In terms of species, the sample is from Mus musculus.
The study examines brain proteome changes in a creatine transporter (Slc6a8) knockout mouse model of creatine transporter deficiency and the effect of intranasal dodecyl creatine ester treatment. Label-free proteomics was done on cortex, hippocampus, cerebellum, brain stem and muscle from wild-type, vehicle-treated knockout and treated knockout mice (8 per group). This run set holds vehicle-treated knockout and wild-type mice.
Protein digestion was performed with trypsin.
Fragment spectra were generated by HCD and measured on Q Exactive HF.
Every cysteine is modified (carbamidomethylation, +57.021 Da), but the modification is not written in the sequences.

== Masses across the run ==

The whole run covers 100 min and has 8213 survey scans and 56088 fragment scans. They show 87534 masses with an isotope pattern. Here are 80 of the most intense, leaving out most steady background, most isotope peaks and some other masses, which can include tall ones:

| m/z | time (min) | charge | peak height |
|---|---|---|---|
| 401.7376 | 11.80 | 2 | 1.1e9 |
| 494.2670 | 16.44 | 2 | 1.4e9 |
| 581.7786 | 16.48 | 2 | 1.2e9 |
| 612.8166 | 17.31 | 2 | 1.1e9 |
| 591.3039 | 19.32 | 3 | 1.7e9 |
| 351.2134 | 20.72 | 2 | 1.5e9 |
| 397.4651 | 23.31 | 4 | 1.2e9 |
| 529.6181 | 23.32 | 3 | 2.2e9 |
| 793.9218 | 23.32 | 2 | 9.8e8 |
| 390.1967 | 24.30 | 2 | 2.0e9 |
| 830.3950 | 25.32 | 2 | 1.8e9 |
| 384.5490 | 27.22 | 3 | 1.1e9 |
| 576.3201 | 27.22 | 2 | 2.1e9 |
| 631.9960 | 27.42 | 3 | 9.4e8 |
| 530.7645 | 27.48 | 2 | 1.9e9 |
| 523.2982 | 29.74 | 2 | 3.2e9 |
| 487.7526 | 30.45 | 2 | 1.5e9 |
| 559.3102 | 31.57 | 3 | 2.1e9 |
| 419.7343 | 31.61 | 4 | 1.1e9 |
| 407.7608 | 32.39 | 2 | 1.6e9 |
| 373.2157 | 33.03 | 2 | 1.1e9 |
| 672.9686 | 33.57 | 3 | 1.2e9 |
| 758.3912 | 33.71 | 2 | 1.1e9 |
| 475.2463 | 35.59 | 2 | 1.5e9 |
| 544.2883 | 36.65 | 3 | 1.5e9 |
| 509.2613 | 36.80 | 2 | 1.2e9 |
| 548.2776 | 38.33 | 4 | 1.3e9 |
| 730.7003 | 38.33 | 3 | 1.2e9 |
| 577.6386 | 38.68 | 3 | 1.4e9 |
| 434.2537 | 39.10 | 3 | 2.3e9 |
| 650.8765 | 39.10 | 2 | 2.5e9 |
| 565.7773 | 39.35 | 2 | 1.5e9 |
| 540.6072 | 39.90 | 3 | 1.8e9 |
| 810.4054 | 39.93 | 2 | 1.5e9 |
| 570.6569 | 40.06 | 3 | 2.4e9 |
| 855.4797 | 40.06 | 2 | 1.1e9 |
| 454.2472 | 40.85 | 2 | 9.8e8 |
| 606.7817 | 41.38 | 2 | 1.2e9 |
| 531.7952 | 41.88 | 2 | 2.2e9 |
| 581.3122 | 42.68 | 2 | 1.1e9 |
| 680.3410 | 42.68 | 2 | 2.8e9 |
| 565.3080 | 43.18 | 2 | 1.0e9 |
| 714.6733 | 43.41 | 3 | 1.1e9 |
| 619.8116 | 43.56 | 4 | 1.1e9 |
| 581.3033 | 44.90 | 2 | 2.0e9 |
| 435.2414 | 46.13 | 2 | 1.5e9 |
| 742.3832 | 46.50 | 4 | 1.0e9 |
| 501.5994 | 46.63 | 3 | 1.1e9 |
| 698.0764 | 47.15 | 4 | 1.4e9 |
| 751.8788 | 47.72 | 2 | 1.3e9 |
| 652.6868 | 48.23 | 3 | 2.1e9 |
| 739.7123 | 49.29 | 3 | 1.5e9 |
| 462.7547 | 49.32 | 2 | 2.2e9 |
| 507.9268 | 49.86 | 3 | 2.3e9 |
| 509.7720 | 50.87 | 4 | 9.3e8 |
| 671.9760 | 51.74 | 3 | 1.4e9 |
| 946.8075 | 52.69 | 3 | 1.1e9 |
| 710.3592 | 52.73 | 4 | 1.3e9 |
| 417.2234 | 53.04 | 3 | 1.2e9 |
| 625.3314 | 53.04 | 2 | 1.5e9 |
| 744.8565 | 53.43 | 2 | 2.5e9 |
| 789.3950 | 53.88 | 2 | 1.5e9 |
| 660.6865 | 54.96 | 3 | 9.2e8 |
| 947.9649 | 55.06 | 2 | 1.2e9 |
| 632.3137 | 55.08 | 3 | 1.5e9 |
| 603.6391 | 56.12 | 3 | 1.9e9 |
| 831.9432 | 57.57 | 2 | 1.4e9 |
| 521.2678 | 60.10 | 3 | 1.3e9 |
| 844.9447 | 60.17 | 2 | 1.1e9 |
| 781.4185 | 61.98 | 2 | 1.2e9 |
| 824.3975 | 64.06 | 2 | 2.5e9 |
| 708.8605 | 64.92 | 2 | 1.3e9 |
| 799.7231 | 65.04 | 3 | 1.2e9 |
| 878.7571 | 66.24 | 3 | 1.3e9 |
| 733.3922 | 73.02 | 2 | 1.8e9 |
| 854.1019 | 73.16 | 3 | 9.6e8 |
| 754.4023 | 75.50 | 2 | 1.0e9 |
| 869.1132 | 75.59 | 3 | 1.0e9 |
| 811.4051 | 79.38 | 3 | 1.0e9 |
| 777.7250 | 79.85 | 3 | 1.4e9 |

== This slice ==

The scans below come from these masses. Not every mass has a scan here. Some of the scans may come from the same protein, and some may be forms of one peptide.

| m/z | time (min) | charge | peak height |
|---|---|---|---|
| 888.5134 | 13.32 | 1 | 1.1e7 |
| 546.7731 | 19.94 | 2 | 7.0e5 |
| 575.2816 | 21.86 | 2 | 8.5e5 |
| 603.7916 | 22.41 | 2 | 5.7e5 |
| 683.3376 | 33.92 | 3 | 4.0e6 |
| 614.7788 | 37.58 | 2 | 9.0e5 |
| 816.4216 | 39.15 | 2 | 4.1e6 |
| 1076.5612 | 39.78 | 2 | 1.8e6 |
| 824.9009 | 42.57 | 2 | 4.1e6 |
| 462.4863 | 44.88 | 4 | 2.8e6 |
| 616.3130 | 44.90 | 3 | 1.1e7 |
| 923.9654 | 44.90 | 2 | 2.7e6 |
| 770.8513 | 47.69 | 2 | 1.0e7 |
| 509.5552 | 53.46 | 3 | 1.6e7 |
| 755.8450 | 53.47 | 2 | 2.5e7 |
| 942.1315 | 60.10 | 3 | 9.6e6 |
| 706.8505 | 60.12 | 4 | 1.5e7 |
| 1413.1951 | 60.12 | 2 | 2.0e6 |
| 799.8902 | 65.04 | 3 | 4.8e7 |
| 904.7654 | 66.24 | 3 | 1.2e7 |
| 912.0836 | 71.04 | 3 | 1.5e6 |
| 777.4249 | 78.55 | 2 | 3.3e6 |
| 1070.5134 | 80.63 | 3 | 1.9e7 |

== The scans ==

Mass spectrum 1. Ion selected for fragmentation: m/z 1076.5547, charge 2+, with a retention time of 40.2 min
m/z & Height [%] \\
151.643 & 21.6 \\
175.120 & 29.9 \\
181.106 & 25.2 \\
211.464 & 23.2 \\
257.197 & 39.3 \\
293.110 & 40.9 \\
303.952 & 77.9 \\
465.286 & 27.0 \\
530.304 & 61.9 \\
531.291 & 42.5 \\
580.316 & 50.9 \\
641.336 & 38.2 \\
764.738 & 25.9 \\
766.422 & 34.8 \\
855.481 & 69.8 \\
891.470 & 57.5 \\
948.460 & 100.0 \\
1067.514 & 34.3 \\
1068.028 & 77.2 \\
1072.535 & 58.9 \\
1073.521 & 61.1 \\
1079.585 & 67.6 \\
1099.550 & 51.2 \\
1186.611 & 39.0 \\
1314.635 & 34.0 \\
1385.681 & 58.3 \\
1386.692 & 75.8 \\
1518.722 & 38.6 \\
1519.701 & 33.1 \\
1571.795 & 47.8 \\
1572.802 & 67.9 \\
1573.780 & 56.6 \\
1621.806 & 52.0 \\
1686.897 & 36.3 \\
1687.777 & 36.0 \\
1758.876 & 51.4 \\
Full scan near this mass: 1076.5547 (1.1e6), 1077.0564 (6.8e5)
Best hit: KKHADSVAELGEQIDNLQ[+0.9840]R
Conf.: uncertain, 40%
Not ruled out: KKHADSVAELGEQ[+0.9840]IDNLQR [outside chance, 35%]; KKHADSVAELGEQIDN[+0.9840]LQR [outside chance, 15%]
Fragment annotation (best match):
- y1, 175.120
- b2, 257.197
- b4, 465.286
- y4, 531.291
- b5, 580.316
- b7, 766.422
- y17 2+, 948.460
- parent-NH3 2+, 1068.028
- y9, 1073.521
- b10, 1079.585
- y10, 1186.611
- y12, 1386.692
- y14, 1572.802
- b15, 1621.806
- y16, 1758.876

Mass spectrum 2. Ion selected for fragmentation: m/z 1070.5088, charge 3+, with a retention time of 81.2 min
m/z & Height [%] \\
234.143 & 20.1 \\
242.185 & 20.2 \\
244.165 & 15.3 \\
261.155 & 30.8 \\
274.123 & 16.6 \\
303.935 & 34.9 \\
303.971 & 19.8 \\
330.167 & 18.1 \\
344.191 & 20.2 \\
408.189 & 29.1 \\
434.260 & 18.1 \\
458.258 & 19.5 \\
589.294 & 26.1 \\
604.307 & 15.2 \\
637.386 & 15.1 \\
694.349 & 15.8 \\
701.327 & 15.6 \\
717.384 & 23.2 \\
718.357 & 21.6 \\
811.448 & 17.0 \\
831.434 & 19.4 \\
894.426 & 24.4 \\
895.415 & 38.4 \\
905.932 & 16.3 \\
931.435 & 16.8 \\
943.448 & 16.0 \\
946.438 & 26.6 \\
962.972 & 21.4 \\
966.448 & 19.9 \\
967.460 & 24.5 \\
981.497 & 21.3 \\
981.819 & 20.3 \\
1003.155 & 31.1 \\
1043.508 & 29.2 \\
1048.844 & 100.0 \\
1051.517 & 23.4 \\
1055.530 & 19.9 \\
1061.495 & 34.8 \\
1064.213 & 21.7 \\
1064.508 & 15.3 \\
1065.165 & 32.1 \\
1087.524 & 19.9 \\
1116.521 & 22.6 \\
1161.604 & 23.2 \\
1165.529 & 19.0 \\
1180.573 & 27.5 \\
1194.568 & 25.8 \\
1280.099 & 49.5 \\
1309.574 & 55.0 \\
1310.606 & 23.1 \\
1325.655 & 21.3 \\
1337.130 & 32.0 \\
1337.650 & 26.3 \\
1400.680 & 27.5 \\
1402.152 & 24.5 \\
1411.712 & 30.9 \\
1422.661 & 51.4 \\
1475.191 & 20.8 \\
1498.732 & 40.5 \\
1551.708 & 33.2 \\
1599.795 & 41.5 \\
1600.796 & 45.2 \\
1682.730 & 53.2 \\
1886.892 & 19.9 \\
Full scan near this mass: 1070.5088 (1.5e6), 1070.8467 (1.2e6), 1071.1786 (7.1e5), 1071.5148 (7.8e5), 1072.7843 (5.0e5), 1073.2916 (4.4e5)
Best hit: unknown

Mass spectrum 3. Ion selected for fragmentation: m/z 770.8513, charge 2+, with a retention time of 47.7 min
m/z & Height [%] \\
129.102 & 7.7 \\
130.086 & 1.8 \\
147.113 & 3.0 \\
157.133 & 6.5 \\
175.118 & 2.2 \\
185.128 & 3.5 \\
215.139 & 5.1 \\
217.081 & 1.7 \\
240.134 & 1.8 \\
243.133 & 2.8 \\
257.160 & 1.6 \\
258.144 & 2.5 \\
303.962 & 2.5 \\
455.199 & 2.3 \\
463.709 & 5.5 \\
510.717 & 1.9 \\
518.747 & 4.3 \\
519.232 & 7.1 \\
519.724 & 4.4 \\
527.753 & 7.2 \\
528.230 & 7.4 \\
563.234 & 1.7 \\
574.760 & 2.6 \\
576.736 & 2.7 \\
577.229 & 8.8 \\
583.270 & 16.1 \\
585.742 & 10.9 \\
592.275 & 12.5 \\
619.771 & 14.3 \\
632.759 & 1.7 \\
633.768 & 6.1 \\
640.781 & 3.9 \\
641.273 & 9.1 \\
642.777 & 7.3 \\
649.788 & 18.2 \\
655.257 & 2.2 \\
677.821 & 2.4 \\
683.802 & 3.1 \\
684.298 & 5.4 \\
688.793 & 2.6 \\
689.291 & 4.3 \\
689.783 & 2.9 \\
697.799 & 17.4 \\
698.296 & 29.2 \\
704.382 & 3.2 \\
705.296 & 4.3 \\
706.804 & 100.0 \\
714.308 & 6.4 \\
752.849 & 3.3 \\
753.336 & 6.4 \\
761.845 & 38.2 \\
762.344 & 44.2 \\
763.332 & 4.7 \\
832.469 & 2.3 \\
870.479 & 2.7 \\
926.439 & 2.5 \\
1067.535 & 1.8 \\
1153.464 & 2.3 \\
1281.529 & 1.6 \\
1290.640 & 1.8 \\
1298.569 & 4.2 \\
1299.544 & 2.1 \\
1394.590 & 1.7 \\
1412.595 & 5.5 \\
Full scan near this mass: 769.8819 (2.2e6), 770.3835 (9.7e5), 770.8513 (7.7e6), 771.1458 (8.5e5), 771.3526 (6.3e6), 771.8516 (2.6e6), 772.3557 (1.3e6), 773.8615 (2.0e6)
Best hit: unassigned

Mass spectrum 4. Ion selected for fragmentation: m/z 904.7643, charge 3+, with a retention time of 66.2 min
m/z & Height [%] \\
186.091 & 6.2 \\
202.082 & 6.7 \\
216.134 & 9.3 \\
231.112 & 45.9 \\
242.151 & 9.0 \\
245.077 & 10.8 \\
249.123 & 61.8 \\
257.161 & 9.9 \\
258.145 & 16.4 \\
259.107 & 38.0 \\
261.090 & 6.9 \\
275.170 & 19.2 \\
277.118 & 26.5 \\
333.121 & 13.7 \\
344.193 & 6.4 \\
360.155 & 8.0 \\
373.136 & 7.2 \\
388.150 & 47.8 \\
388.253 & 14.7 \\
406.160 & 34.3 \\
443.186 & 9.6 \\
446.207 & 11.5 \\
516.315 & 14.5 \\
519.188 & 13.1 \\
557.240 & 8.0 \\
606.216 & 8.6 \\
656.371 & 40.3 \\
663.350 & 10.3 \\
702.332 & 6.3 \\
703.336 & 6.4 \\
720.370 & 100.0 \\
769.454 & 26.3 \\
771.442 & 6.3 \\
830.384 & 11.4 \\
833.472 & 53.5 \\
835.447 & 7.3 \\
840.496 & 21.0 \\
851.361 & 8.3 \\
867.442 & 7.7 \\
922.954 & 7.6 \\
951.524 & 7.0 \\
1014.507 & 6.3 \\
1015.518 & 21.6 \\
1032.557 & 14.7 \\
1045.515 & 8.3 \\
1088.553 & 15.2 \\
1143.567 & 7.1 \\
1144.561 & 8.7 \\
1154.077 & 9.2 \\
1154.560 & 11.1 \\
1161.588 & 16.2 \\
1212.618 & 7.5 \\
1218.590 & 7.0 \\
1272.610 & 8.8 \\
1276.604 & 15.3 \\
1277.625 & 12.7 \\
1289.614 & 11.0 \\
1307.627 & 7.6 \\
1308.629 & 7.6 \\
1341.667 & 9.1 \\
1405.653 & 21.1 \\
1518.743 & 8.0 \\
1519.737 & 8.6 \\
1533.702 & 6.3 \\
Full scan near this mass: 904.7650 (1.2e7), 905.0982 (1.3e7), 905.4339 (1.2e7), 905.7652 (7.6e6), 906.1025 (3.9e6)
Best hit: EFEMSNLQSKIEDEQALGM[+15.9949]QLQK
Conf.: secure, 99%
Fragment annotation:
- internal SN, 202.082
- internal SK, 216.134
- internal LQ, 242.151
- internal ED, 245.077
- a2, 249.123
- y2-H2O, 257.161
- y2-NH3, 258.145
- b2-H2O, 259.107
- internal EM, 261.090
- y2, 275.170
- b2, 277.118
- internal MSN, 333.121
- internal QSK, 344.193
- internal DEQ, 373.136
- b3-H2O, 388.150
- y3, 388.253
- b3, 406.160
- internal MSNL, 446.207
- y4, 516.315
- b4-H2O, 519.188
- b5-H2O, 606.216
- y6-CH4SO, 656.371
- y5, 663.350
- y12 2+, 703.336
- y6, 720.370
- y7-CH4SO, 769.454
- y8-CH4SO, 840.496
- b7, 851.361
- y15 2+, 867.442
- y16-NH3 2+, 922.954
- y9-NH3, 1015.518
- y9, 1032.557
- y19 2+, 1088.553
- y10-H2O, 1143.567
- y10-NH3, 1144.561
- y20 2+, 1154.077
- y10, 1161.588
- y11-CH4SO, 1212.618
- y21 2+, 1218.590
- y11, 1276.604
- b11-H2O, 1289.614
- b11, 1307.627
- b11 isotope, 1308.629
- y12-CH4SO, 1341.667
- y12, 1405.653
- y13, 1518.743
- y13 isotope, 1519.737
- b13-H2O, 1533.702

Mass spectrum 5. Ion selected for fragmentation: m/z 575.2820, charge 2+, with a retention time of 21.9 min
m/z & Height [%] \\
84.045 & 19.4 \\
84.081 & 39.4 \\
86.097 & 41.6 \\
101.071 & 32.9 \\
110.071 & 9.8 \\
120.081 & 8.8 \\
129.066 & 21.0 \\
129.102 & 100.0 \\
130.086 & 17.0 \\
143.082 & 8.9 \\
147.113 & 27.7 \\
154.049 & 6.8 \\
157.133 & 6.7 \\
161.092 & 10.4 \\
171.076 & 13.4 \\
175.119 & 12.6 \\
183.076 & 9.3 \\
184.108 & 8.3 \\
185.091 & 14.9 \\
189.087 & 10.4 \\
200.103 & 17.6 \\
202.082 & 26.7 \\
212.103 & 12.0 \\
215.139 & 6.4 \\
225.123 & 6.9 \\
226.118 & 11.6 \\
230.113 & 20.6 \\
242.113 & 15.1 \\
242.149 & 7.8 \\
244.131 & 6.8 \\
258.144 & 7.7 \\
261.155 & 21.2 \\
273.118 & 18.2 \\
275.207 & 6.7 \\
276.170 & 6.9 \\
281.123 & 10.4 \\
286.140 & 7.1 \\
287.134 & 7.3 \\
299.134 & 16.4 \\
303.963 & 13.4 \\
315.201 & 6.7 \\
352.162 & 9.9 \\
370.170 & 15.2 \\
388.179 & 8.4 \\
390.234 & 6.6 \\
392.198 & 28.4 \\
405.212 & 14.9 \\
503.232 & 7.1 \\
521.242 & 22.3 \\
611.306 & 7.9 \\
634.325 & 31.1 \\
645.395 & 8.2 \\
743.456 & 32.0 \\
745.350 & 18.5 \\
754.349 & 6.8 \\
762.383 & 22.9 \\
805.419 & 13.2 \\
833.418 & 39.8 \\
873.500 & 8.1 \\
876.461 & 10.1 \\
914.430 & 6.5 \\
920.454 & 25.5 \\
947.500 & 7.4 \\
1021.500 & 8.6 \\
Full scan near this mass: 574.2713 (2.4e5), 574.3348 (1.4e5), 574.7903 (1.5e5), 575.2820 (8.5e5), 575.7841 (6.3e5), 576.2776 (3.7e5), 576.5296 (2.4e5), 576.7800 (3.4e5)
Best hit: GATSAQIEMNK
Conf.: secure, 99%
Fragment annotation:
- Imm-E-H2O, 84.045
- Imm-K-NH3, 84.081
- Imm-L/I, 86.097
- a2, 101.071
- b2, 129.066
- y1-H2O, 129.102
- y1-NH3, 130.086
- y1, 147.113
- internal TS-CO, 161.092
- internal TS-H2O, 171.076
- internal TS, 189.087
- internal AQ, 200.103
- b3-H2O, 212.103
- b3, 230.113
- internal QI, 242.149
- y2-NH3, 244.131
- y2, 261.155
- internal SAQ, 287.134
- b4-H2O, 299.134
- b5-H2O, 370.170
- b5, 388.179
- y3, 392.198
- y4-H2O, 503.232
- y4, 521.242
- b7-H2O, 611.306
- y5, 634.325
- y6-NH3, 745.350
- y6, 762.383
- y7, 833.418
- y8, 920.454
- y9, 1021.500

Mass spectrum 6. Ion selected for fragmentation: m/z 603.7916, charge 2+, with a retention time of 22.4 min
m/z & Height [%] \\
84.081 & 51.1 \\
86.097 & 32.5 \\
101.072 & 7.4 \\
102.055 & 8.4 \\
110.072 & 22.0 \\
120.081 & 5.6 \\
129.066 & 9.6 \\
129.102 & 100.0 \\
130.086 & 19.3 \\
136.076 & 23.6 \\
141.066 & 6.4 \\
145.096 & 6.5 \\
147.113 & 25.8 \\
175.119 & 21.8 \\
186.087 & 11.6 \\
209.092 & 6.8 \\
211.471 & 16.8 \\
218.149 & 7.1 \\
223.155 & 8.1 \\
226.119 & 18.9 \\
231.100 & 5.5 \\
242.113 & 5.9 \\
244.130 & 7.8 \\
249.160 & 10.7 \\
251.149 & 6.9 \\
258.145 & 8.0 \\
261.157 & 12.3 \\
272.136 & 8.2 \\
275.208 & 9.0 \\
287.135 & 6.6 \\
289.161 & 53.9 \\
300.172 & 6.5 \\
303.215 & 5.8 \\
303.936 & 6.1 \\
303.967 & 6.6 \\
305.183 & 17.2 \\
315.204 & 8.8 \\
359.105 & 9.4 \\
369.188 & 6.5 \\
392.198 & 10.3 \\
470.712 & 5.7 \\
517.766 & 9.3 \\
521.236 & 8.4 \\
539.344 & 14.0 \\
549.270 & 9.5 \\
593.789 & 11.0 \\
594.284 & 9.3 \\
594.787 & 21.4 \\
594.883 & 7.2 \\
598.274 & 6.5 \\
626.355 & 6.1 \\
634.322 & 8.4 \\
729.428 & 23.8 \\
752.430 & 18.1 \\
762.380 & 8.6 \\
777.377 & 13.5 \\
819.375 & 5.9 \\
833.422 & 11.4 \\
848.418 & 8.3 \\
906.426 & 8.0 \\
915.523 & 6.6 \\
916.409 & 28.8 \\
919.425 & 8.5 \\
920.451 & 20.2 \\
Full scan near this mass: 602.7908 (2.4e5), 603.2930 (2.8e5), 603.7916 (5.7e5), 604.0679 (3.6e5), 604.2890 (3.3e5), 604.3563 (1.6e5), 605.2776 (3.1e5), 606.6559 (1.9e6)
Compared with scan 5, this peptide measures about 57.02 Da heavier. The peaks in common include that scan's y1, y2, y3, y4, y5, y6, y7 and y8. Moved by the same mass: that scan's b2 to 186.087 (b3 here), b3 to 287.135 (b4 here).
Best hit: GGATSAQIEMNK
Conf.: secure, 99%
Fragment annotation:
- Imm-K-NH3, 84.081
- Imm-L/I, 86.097
- Imm-Q, 101.072
- Imm-E, 102.055
- y1-H2O, 129.102
- y1-NH3, 130.086
- y1, 147.113
- b3, 186.087
- y2-NH3, 244.130
- y2, 261.157
- b4, 287.135
- y3, 392.198
- y4, 521.236
- parent-H2O 2+, 594.787
- y5, 634.322
- y6, 762.380
- y7, 833.422
- y8, 920.451

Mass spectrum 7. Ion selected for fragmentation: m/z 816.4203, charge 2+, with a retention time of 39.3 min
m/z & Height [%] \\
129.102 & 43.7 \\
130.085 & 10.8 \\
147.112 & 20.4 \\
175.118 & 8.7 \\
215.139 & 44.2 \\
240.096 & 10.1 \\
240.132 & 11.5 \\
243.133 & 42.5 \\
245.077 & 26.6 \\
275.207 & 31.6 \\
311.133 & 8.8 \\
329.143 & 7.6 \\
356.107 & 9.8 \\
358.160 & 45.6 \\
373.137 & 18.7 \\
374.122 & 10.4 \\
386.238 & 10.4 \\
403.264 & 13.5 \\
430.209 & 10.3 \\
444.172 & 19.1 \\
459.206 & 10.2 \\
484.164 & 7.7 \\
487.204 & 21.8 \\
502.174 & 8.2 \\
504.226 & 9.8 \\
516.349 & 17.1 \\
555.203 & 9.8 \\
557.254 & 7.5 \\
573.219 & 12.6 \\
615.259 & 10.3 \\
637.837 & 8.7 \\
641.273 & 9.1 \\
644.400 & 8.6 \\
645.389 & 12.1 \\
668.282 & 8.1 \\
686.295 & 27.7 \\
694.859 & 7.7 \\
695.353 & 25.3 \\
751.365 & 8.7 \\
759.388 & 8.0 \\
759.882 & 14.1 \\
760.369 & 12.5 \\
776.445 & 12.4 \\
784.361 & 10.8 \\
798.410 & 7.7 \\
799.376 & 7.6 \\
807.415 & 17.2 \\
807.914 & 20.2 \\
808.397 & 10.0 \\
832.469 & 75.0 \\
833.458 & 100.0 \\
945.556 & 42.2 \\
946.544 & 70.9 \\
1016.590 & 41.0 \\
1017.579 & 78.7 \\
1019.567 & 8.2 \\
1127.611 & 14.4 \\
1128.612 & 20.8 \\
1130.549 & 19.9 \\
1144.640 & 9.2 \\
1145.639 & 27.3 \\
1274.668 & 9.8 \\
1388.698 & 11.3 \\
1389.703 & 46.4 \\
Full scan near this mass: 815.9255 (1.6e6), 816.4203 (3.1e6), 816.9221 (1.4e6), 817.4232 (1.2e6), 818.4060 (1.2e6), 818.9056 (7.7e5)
Best hit: IEDEQALGMQ[+0.9840]LQKK
Conf.: secure, 99%
Fragment annotation:
- y1-H2O, 129.102
- y1-NH3, 130.085
- y1, 147.112
- a2, 215.139
- b2, 243.133
- internal ED, 245.077
- y2, 275.207
- internal EQA-H2O, 311.133
- internal EQA, 329.143
- internal EDE-H2O, 356.107
- b3, 358.160
- internal DEQ, 373.137
- internal EDE, 374.122
- y3-NH3, 386.238
- y3, 403.264
- internal DEQA, 444.172
- a4, 459.206
- b4, 487.204
- internal EDEQ, 502.174
- y4, 516.349
- b5, 615.259
- y11 2+, 637.837
- y5, 645.389
- b6-H2O, 668.282
- b6, 686.295
- y12 2+, 695.353
- y13-NH3 2+, 751.365
- y13 2+, 759.882
- y6, 776.445
- b7, 799.376
- parent-H2O 2+, 807.415
- parent-NH3 2+, 807.914
- y7, 833.458
- y8, 946.544
- y9, 1017.579
- y10-NH3, 1128.612
- y10, 1145.639
- y11, 1274.668
- y12, 1389.703

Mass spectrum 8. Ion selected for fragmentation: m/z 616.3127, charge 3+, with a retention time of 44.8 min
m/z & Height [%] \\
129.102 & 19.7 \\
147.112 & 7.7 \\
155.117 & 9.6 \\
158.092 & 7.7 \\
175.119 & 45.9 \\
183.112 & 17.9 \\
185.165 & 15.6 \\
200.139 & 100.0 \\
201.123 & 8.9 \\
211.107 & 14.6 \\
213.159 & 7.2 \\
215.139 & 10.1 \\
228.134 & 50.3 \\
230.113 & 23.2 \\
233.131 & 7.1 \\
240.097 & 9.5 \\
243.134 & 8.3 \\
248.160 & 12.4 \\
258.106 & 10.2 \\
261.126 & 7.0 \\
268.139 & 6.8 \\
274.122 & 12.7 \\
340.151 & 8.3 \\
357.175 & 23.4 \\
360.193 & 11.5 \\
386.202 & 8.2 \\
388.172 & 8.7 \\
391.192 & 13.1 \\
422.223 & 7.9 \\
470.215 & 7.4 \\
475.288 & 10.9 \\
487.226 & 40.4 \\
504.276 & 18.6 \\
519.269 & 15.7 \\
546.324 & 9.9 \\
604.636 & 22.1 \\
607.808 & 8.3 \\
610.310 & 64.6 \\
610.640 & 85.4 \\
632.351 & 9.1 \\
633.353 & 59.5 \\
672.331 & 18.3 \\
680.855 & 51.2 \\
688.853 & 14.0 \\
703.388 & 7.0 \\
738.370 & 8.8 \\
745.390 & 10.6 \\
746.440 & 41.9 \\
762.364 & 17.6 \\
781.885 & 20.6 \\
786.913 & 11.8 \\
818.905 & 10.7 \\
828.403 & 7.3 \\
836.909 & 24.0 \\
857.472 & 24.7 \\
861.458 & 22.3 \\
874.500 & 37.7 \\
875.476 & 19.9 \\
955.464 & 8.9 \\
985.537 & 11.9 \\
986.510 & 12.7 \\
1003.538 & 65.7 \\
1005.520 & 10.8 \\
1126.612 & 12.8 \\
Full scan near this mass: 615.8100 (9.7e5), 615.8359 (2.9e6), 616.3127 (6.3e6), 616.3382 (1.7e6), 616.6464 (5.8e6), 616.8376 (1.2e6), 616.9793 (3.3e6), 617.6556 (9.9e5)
Best hit: QRSDLSRELEEISER
Conf.: secure, 99%
Fragment annotation:
- y1-NH3, 158.092
- y1, 175.119
- b2-NH3, 268.139
- y3, 391.192
- b7 2+, 422.223
- b4, 487.226
- y4, 504.276
- b10 2+, 607.808
- parent-H2O 3+, 610.310
- parent-NH3 3+, 610.640
- b11 2+, 672.331
- y11 2+, 680.855
- y12 2+, 738.370
- y6, 762.364
- y13 2+, 781.885
- b14-NH3 2+, 828.403
- b14 2+, 836.909
- b8-NH3, 955.464

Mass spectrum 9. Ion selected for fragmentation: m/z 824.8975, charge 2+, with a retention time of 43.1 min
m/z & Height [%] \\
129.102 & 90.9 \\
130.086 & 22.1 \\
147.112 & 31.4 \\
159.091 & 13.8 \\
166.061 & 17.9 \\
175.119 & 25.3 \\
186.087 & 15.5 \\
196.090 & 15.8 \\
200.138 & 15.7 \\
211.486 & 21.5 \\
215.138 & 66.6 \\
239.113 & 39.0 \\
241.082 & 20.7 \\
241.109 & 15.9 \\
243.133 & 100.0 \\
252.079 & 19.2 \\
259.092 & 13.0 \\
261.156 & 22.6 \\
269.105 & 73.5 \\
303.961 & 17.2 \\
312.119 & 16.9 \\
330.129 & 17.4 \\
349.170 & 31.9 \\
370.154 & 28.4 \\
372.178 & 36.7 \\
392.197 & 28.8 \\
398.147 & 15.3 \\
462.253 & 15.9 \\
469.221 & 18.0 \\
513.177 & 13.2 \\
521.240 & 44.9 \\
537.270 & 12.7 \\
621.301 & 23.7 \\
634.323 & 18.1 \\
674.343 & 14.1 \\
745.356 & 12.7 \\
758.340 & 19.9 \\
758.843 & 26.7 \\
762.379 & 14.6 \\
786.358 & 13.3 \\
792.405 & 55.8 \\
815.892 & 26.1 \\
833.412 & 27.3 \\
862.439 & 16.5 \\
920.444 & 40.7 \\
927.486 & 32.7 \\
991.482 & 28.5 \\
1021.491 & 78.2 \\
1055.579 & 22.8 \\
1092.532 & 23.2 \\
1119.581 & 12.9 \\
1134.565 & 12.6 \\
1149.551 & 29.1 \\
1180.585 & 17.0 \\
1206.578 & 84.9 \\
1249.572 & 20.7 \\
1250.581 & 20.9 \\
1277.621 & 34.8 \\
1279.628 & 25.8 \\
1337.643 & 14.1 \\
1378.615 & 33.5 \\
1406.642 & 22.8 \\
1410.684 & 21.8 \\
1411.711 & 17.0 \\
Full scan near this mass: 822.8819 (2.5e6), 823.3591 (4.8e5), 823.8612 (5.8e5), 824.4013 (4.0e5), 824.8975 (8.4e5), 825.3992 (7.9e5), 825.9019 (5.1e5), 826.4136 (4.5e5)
Against scan 6, the neutral mass is about 442.21 Da heavier. The peaks in common include scan 6's y1, y2, y3, y4, y5, y6, y7 and y8.
Best hit: LEEAGGATSAQIEMNK
Conf.: secure, 99%
Fragment annotation:
- y1-H2O, 129.102
- y1-NH3, 130.086
- y1, 147.112
- a2, 215.138
- internal EE-H2O, 241.082
- b2, 243.133
- internal EE, 259.092
- y2, 261.156
- internal EEA-H2O, 312.119
- internal EEA, 330.129
- b3, 372.178
- y3, 392.197
- y4, 521.240
- y5, 634.323
- y6-NH3, 745.356
- y6, 762.379
- parent-H2O 2+, 815.892
- y7, 833.412
- y8, 920.444
- y9, 1021.491
- y10, 1092.532
- y11, 1149.551
- y12, 1206.578
- y13, 1277.621
- y14, 1406.642
Probable second peptide in the scan: GQDDLKEQLAM[+15.9949]VER, charge 2, m/z 824.40; its peaks: y1 175.119, b2 186.087, y5 621.301, b7 786.358, y7 862.439, y8 991.482, y9 1119.581

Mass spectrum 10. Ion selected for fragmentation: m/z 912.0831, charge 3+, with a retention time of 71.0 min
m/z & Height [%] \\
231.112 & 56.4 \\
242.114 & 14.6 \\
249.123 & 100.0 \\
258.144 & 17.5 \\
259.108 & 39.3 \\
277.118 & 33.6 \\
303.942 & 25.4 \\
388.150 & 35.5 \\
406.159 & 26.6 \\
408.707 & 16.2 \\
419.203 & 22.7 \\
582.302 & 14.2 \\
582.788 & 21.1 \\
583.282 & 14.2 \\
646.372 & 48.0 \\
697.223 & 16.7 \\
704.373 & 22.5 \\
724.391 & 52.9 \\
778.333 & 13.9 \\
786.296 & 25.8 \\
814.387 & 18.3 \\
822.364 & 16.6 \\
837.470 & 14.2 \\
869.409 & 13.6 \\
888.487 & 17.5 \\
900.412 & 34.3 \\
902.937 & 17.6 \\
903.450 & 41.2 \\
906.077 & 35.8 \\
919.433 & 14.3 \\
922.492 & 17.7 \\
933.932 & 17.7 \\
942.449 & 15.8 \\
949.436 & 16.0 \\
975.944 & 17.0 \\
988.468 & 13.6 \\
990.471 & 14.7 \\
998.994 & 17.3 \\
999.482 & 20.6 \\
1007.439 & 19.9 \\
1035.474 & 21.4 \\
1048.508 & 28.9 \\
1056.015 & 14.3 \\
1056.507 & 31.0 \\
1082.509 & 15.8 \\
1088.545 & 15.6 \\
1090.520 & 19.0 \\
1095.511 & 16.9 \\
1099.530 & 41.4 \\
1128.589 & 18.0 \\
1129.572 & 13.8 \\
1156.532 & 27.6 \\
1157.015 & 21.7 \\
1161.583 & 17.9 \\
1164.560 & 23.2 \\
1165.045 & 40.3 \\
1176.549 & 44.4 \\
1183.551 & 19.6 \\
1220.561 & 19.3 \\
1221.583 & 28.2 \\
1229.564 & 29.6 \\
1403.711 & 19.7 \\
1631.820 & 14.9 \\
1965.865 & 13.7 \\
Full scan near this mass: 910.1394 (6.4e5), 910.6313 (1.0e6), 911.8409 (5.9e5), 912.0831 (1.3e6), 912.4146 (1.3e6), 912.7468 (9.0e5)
Best hit: EFEMSNLQSKIEDEQALGMQLQK and a calcium ion in place of two protons (+37.947 Da), position not fixed by the fragments
Conf.: uncertain, 40%
Fragment annotation:
- a2, 249.123
- y2-NH3, 258.144
- b2-H2O, 259.108
- b2, 277.118
- b3-H2O, 388.150
- b3, 406.159
- y6, 704.373
- y15-H2O 2+, 869.409
- y8, 888.487
- parent-H2O 3+, 906.077
- y16-NH3 2+, 933.932
- y16 2+, 942.449
- y17-NH3 2+, 990.471
- y17 2+, 998.994
- b17-NH3 2+, 1007.439
- y18 2+, 1056.015
- y19-H2O 2+, 1090.520
- y19 2+, 1099.530
- y10-NH3, 1128.589
- y20-NH3 2+, 1156.532
- y20 2+, 1165.045
- b10-H2O, 1176.549
- y21-H2O 2+, 1220.561
- y21 2+, 1229.564

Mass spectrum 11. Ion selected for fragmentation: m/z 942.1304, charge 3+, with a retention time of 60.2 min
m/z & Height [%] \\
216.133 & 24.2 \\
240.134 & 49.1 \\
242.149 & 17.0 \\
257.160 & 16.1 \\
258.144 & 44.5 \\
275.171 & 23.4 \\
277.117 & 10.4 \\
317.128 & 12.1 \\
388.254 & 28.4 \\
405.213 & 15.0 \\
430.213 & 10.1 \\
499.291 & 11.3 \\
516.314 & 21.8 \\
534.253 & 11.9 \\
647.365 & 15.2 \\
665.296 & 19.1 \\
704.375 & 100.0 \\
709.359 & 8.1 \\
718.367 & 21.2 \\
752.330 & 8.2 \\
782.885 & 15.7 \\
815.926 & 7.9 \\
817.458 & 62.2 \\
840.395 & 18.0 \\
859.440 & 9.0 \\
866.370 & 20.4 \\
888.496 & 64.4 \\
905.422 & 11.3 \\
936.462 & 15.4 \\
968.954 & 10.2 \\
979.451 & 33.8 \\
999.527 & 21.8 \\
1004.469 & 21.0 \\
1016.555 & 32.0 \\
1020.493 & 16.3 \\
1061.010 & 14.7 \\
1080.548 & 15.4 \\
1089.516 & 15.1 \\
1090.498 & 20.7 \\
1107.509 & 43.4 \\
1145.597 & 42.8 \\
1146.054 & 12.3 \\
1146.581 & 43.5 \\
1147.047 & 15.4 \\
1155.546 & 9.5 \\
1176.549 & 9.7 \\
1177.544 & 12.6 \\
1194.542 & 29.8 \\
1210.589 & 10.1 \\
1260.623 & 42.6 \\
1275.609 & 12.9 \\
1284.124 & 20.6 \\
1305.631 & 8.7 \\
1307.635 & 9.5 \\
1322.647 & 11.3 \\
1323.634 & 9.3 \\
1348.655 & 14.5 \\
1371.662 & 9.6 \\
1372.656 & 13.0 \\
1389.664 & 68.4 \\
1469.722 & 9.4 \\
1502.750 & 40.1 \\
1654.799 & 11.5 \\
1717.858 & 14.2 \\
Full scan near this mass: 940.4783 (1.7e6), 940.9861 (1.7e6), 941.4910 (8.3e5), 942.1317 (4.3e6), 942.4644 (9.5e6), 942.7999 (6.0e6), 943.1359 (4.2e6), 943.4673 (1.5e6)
Against scan 4, the neutral mass is about 112.10 Da heavier. Shared peaks include scan 4's y2, y3 and y4.
Best hit: KEFEMSNLQSKIEDEQALGMQLQK
Conf.: secure, 99%
Fragment annotation:
- internal SK, 216.133
- b2-H2O, 240.134
- internal LQ, 242.149
- y2-H2O, 257.160
- b2, 258.144
- y2, 275.171
- internal EF, 277.117
- internal GMQ, 317.128
- y3, 388.254
- b3, 405.213
- internal LGMQ, 430.213
- y4-NH3, 499.291
- y4, 516.314
- b4, 534.253
- b5, 665.296
- y6, 704.375
- b12-H2O 2+, 709.359
- b12 2+, 718.367
- b6, 752.330
- b13 2+, 782.885
- y14 2+, 815.926
- y7, 817.458
- b14 2+, 840.395
- y15 2+, 859.440
- b7, 866.370
- y8, 888.496
- parent-NH3 3+, 936.462
- b16 2+, 968.954
- b8, 979.451
- y9-NH3, 999.527
- b17 2+, 1004.469
- y9, 1016.555
- b18 2+, 1061.010
- y19 2+, 1080.548
- b19 2+, 1089.516
- b9, 1107.509
- y10, 1145.597
- b10, 1194.542
- y21 2+, 1210.589
- y11, 1260.623
- b22 2+, 1275.609
- y22 2+, 1284.124
- b11, 1322.647
- y23 2+, 1348.655
- y12-H2O, 1371.662
- y12-H2O isotope, 1372.656
- y12, 1389.664
- y13, 1502.750

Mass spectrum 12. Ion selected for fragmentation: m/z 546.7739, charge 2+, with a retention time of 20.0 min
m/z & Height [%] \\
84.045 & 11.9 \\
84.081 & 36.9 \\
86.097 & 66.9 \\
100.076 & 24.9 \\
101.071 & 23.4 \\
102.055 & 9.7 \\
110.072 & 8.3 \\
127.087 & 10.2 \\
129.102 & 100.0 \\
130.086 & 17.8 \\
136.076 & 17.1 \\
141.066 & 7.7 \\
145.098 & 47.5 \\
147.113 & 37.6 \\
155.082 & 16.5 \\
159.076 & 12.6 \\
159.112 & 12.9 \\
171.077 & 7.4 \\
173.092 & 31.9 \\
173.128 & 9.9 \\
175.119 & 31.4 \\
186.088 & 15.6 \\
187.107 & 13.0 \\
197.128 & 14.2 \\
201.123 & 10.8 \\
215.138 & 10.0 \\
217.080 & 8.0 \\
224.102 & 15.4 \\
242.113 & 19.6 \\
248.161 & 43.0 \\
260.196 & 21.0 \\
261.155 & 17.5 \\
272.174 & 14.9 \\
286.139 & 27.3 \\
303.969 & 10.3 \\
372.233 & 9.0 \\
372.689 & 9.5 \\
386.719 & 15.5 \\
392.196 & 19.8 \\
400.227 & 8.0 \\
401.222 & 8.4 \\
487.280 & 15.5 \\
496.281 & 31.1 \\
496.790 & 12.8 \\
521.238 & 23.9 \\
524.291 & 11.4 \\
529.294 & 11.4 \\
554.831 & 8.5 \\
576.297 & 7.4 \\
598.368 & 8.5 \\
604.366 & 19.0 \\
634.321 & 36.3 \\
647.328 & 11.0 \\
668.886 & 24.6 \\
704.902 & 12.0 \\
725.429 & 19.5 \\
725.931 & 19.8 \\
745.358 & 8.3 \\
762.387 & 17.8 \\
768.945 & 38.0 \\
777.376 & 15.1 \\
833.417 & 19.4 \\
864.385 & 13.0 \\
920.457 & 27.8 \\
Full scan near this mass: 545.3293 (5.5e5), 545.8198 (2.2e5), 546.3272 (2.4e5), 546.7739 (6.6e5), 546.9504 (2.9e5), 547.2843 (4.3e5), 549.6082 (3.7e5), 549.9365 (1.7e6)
Relative to scan 5, the neutral mass is about 57.02 Da lighter. Shared peaks include that scan's y1, y2, y3, y4, y5, y6, y7 and y8. Moved by the same mass: that scan's b3 to 173.092 (b2 here).
Best hit: ATSAQIEMNK
Conf.: secure, 99%
Fragment annotation:
- Imm-E-H2O, 84.045
- Imm-K-NH3, 84.081
- Imm-L/I, 86.097
- Imm-Q, 101.071
- Imm-E, 102.055
- y1-H2O, 129.102
- y1-NH3, 130.086
- a2, 145.098
- y1, 147.113
- b2-H2O, 155.082
- b2, 173.092
- b3-H2O, 242.113
- y2, 261.155
- y6-H2O 2+, 372.689
- y3, 392.196
- y4, 521.238
- y5, 634.321
- y6-NH3, 745.358
- y6, 762.387
- y7, 833.417
- y8, 920.457

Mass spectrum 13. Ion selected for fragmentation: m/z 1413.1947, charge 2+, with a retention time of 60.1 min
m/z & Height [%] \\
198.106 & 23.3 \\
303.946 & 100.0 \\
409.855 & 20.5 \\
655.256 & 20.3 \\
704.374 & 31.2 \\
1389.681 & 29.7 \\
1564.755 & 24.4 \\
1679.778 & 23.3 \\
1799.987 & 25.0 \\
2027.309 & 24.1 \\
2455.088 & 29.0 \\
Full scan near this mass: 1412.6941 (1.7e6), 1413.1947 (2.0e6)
Best hit: KEFEMSNLQSKIEDEQALGMQLQK at M+1
Conf.: uncertain, 60%
Fragment annotation:
- y6, 704.374
- y12, 1389.681
- b13, 1564.755
- b14, 1679.778

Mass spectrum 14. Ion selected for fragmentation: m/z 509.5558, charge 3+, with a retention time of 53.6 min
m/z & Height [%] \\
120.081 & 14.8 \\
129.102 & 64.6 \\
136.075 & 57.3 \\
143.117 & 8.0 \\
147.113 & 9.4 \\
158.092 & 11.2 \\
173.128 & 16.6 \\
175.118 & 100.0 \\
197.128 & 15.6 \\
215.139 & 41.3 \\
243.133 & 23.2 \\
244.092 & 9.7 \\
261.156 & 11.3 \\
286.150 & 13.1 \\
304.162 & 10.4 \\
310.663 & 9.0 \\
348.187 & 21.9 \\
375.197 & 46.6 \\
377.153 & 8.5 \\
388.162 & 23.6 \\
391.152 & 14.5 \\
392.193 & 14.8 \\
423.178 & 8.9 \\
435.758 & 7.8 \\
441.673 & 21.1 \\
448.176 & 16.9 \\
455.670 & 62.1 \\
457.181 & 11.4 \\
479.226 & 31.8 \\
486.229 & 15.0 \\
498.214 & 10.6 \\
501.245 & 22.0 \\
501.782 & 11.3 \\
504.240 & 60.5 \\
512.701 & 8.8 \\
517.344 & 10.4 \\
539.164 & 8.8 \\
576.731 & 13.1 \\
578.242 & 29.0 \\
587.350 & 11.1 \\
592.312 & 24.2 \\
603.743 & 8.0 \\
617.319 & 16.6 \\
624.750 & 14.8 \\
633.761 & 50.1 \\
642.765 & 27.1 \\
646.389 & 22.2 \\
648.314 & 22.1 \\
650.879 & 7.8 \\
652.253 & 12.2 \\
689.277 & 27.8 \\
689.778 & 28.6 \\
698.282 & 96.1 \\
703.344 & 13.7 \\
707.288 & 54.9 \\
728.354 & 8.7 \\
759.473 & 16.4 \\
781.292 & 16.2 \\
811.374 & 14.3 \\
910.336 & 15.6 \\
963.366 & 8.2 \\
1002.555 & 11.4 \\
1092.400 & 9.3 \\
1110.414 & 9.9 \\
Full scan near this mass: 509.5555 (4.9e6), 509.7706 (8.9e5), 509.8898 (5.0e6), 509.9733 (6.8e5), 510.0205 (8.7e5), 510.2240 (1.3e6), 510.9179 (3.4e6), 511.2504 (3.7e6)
Best hit: IEELEEEIEAER + a calcium ion in place of two protons (+37.947 Da) (site open)
Conf.: uncertain, 45%
Not ruled out: IEELEEELEAER and a calcium ion in place of two protons (+37.947 Da), position not fixed by the fragments [uncertain, 45%]
Fragment annotation (best match):
- y1-NH3, 158.092
- y1, 175.118
- a2, 215.139
- b2, 243.133
- y2-H2O, 286.150
- y2, 304.162
- y3, 375.197
- y4-H2O, 486.229
- y4, 504.240
- y8-H2O 2+, 512.701
- internal EELE[+37.9469], 539.164
- y9 2+, 578.242
- y5, 617.319
- y10-H2O 2+, 633.761
- y10 2+, 642.765
- b5, 652.253
- y11-H2O 2+, 698.282
- y11 2+, 707.288
- y6-H2O, 728.354
- b6, 781.292
- b7, 910.336

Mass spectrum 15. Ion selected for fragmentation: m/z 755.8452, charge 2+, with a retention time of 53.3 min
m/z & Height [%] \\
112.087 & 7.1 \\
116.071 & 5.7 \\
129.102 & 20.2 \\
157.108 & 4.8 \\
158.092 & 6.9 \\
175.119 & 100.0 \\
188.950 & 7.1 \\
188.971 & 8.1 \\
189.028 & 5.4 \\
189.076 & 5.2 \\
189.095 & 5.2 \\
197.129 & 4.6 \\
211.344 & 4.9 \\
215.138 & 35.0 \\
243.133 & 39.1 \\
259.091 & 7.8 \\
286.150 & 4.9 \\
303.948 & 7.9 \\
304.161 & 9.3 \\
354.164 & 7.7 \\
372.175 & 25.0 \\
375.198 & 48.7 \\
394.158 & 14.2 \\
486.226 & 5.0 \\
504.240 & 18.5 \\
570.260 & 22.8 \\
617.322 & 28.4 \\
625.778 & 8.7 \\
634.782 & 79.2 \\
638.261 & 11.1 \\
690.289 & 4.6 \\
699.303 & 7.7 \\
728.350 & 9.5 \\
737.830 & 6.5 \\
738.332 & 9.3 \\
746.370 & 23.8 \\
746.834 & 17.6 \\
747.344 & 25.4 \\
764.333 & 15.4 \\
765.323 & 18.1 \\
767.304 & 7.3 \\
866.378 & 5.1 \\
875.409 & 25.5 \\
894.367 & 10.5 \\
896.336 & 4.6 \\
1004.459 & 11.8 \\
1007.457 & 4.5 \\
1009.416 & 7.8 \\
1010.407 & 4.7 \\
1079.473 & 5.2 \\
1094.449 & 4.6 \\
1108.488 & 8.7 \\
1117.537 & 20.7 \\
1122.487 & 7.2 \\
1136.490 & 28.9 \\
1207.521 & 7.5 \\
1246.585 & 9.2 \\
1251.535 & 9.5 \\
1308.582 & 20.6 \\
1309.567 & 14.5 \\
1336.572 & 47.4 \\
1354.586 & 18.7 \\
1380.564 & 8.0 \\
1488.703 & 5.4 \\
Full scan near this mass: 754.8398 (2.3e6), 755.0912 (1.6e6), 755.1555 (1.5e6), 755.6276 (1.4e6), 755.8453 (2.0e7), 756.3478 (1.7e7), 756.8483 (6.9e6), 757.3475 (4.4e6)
Best hit: IEELEEEIEAER, carrying a sodium ion in place of a proton (+21.982 Da) at an undetermined site
Conf.: uncertain, 45%
Not ruled out: IEELEEELEAER plus a sodium ion in place of a proton (+21.982 Da), site not determined [uncertain, 45%]
Fragment annotation (best match):
- Imm-R-NH3, 112.087
- y1-H2O, 157.108
- y1-NH3, 158.092
- y1, 175.119
- a2, 215.138
- b2, 243.133
- internal EE, 259.091
- y2-H2O, 286.150
- y2, 304.161
- internal LEE-H2O, 354.164
- internal LEE, 372.175
- y3, 375.198
- b3, 394.158
- y4-H2O, 486.226
- y4, 504.240
- y5, 617.322
- y10-H2O 2+, 625.778
- y10 2+, 634.782
- y11 2+, 699.303
- y6-H2O, 728.350
- y6, 746.370
- parent-H2O 2+, 746.834
- b6, 765.323
- a7, 866.378
- y7, 875.409
- b7, 894.367
- y8, 1004.459
- b8, 1007.457
- y9, 1117.537
- b9, 1136.490
- b10, 1207.521
- y10-NH3, 1251.535
- a11, 1308.582
- b11, 1336.572
- y11-NH3, 1380.564

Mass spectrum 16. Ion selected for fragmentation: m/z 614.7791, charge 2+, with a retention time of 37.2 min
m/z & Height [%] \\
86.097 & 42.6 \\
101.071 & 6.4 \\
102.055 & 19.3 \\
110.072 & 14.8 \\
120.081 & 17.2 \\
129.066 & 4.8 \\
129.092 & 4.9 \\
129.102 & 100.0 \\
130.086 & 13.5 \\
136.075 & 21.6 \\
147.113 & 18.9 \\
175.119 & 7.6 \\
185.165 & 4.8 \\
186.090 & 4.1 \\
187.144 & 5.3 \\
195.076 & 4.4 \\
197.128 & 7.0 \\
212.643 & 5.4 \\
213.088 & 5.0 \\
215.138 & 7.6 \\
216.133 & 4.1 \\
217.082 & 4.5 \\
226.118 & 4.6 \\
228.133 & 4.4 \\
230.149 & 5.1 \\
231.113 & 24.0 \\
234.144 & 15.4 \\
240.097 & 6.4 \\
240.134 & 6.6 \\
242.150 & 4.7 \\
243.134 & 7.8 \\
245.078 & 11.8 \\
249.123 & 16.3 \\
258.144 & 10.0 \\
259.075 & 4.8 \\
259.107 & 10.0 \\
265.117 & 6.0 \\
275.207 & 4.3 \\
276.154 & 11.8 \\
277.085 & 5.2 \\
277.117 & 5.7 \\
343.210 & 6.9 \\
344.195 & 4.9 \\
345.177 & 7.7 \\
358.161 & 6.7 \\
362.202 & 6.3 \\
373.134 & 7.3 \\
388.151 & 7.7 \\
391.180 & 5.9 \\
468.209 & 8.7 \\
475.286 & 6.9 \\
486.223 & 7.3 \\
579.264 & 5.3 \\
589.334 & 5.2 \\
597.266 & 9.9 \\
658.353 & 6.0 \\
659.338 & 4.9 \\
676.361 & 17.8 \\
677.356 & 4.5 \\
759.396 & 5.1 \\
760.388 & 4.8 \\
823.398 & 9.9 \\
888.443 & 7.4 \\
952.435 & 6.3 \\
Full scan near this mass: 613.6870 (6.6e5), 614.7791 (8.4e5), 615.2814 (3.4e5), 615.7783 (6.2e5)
Best hit: EFEM[+15.9949]SNLQSK
Conf.: secure, 99%
Fragment annotation:
- Imm-L/I, 86.097
- Imm-Q, 101.071
- a1, 102.055
- Imm-F, 120.081
- y1-H2O, 129.102
- y1-NH3, 130.086
- y1, 147.113
- y2-H2O, 216.133
- y2, 234.144
- a2, 249.123
- b2-H2O, 259.107
- b2, 277.117
- y3-H2O, 344.195
- y3-NH3, 345.177
- y3, 362.202
- b3-H2O, 388.151
- y8-NH3 2+, 468.209
- y4, 475.286
- y5, 589.334
- y6-H2O, 658.353
- y6-NH3, 659.338
- y6, 676.361
- y7-CH4SO, 759.396
- y7, 823.398
- y8-CH4SO, 888.443
- y8, 952.435

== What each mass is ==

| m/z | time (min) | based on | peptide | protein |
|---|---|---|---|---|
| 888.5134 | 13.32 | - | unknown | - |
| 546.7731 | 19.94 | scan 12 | ATSAQIEMNK | Myh4 (or a close relative) |
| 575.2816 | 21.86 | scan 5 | GATSAQIEMNK | Myh4 (or a close relative) |
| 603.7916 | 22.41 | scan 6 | GGATSAQIEMNK | Myh4 (or a close relative) |
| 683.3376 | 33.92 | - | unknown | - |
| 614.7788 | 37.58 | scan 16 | EFEM[+15.9949]SNLQSK | Myh4 (or a close relative) |
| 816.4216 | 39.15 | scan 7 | IEDEQALGMQ[+0.9840]LQKK | Myh4 (or a close relative) |
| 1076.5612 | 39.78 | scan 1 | KKHADSVAELGEQIDNLQ[+0.9840]R (site uncertain) | Myh4 (or a close relative) |
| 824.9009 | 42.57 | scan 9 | LEEAGGATSAQIEMNK | Myh4 (or a close relative) |
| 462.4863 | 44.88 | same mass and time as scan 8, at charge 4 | QRSDLSRELEEISER | Myh4 (or a close relative) |
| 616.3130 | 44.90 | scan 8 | QRSDLSRELEEISER | Myh4 (or a close relative) |
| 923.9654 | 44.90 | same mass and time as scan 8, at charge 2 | QRSDLSRELEEISER | Myh4 (or a close relative) |
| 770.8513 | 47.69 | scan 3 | unknown | - |
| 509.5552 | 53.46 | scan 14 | IEELEEEIEAER, carrying a calcium ion in place of two protons (+37.947 Da) at an undetermined site (I or L uncertain) | Myh4 (or a close relative) |
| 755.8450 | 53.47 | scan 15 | IEELEEEIEAER plus a sodium ion in place of a proton (+21.982 Da), site not determined (I or L uncertain) | Myh4 (or a close relative) |
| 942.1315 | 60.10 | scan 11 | KEFEMSNLQSKIEDEQALGMQLQK | Myh4 (or a close relative) |
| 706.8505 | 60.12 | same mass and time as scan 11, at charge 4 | KEFEMSNLQSKIEDEQALGMQLQK | Myh4 (or a close relative) |
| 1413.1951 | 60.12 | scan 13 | KEFEMSNLQSKIEDEQALGMQLQK at M+1 (uncertain) | Myh4 (or a close relative), if the peptide is right |
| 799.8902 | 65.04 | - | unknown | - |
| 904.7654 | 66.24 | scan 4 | EFEMSNLQSKIEDEQALGM[+15.9949]QLQK | Myh4 (or a close relative) |
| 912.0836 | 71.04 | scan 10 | EFEMSNLQSKIEDEQALGMQLQK and a calcium ion in place of two protons (+37.947 Da), position not fixed by the fragments (only a guess) | Myh4 (or a close relative), if the peptide is right |
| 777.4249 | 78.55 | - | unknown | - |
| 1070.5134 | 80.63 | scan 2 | unknown | - |

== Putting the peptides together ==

- Scans 1, 4, 5, 6, 7, 8, 9, 11, 12, 14, 15 and 16: 11 peptides of Myosin-4 (Myh4, Q5SX39). These scans cover residues 1087-1111, 1119-1130, 1139-1169 and 1198-1216 of its 1939 residues. Each could also come from a close relative. Scans 10 and 13 may belong here too.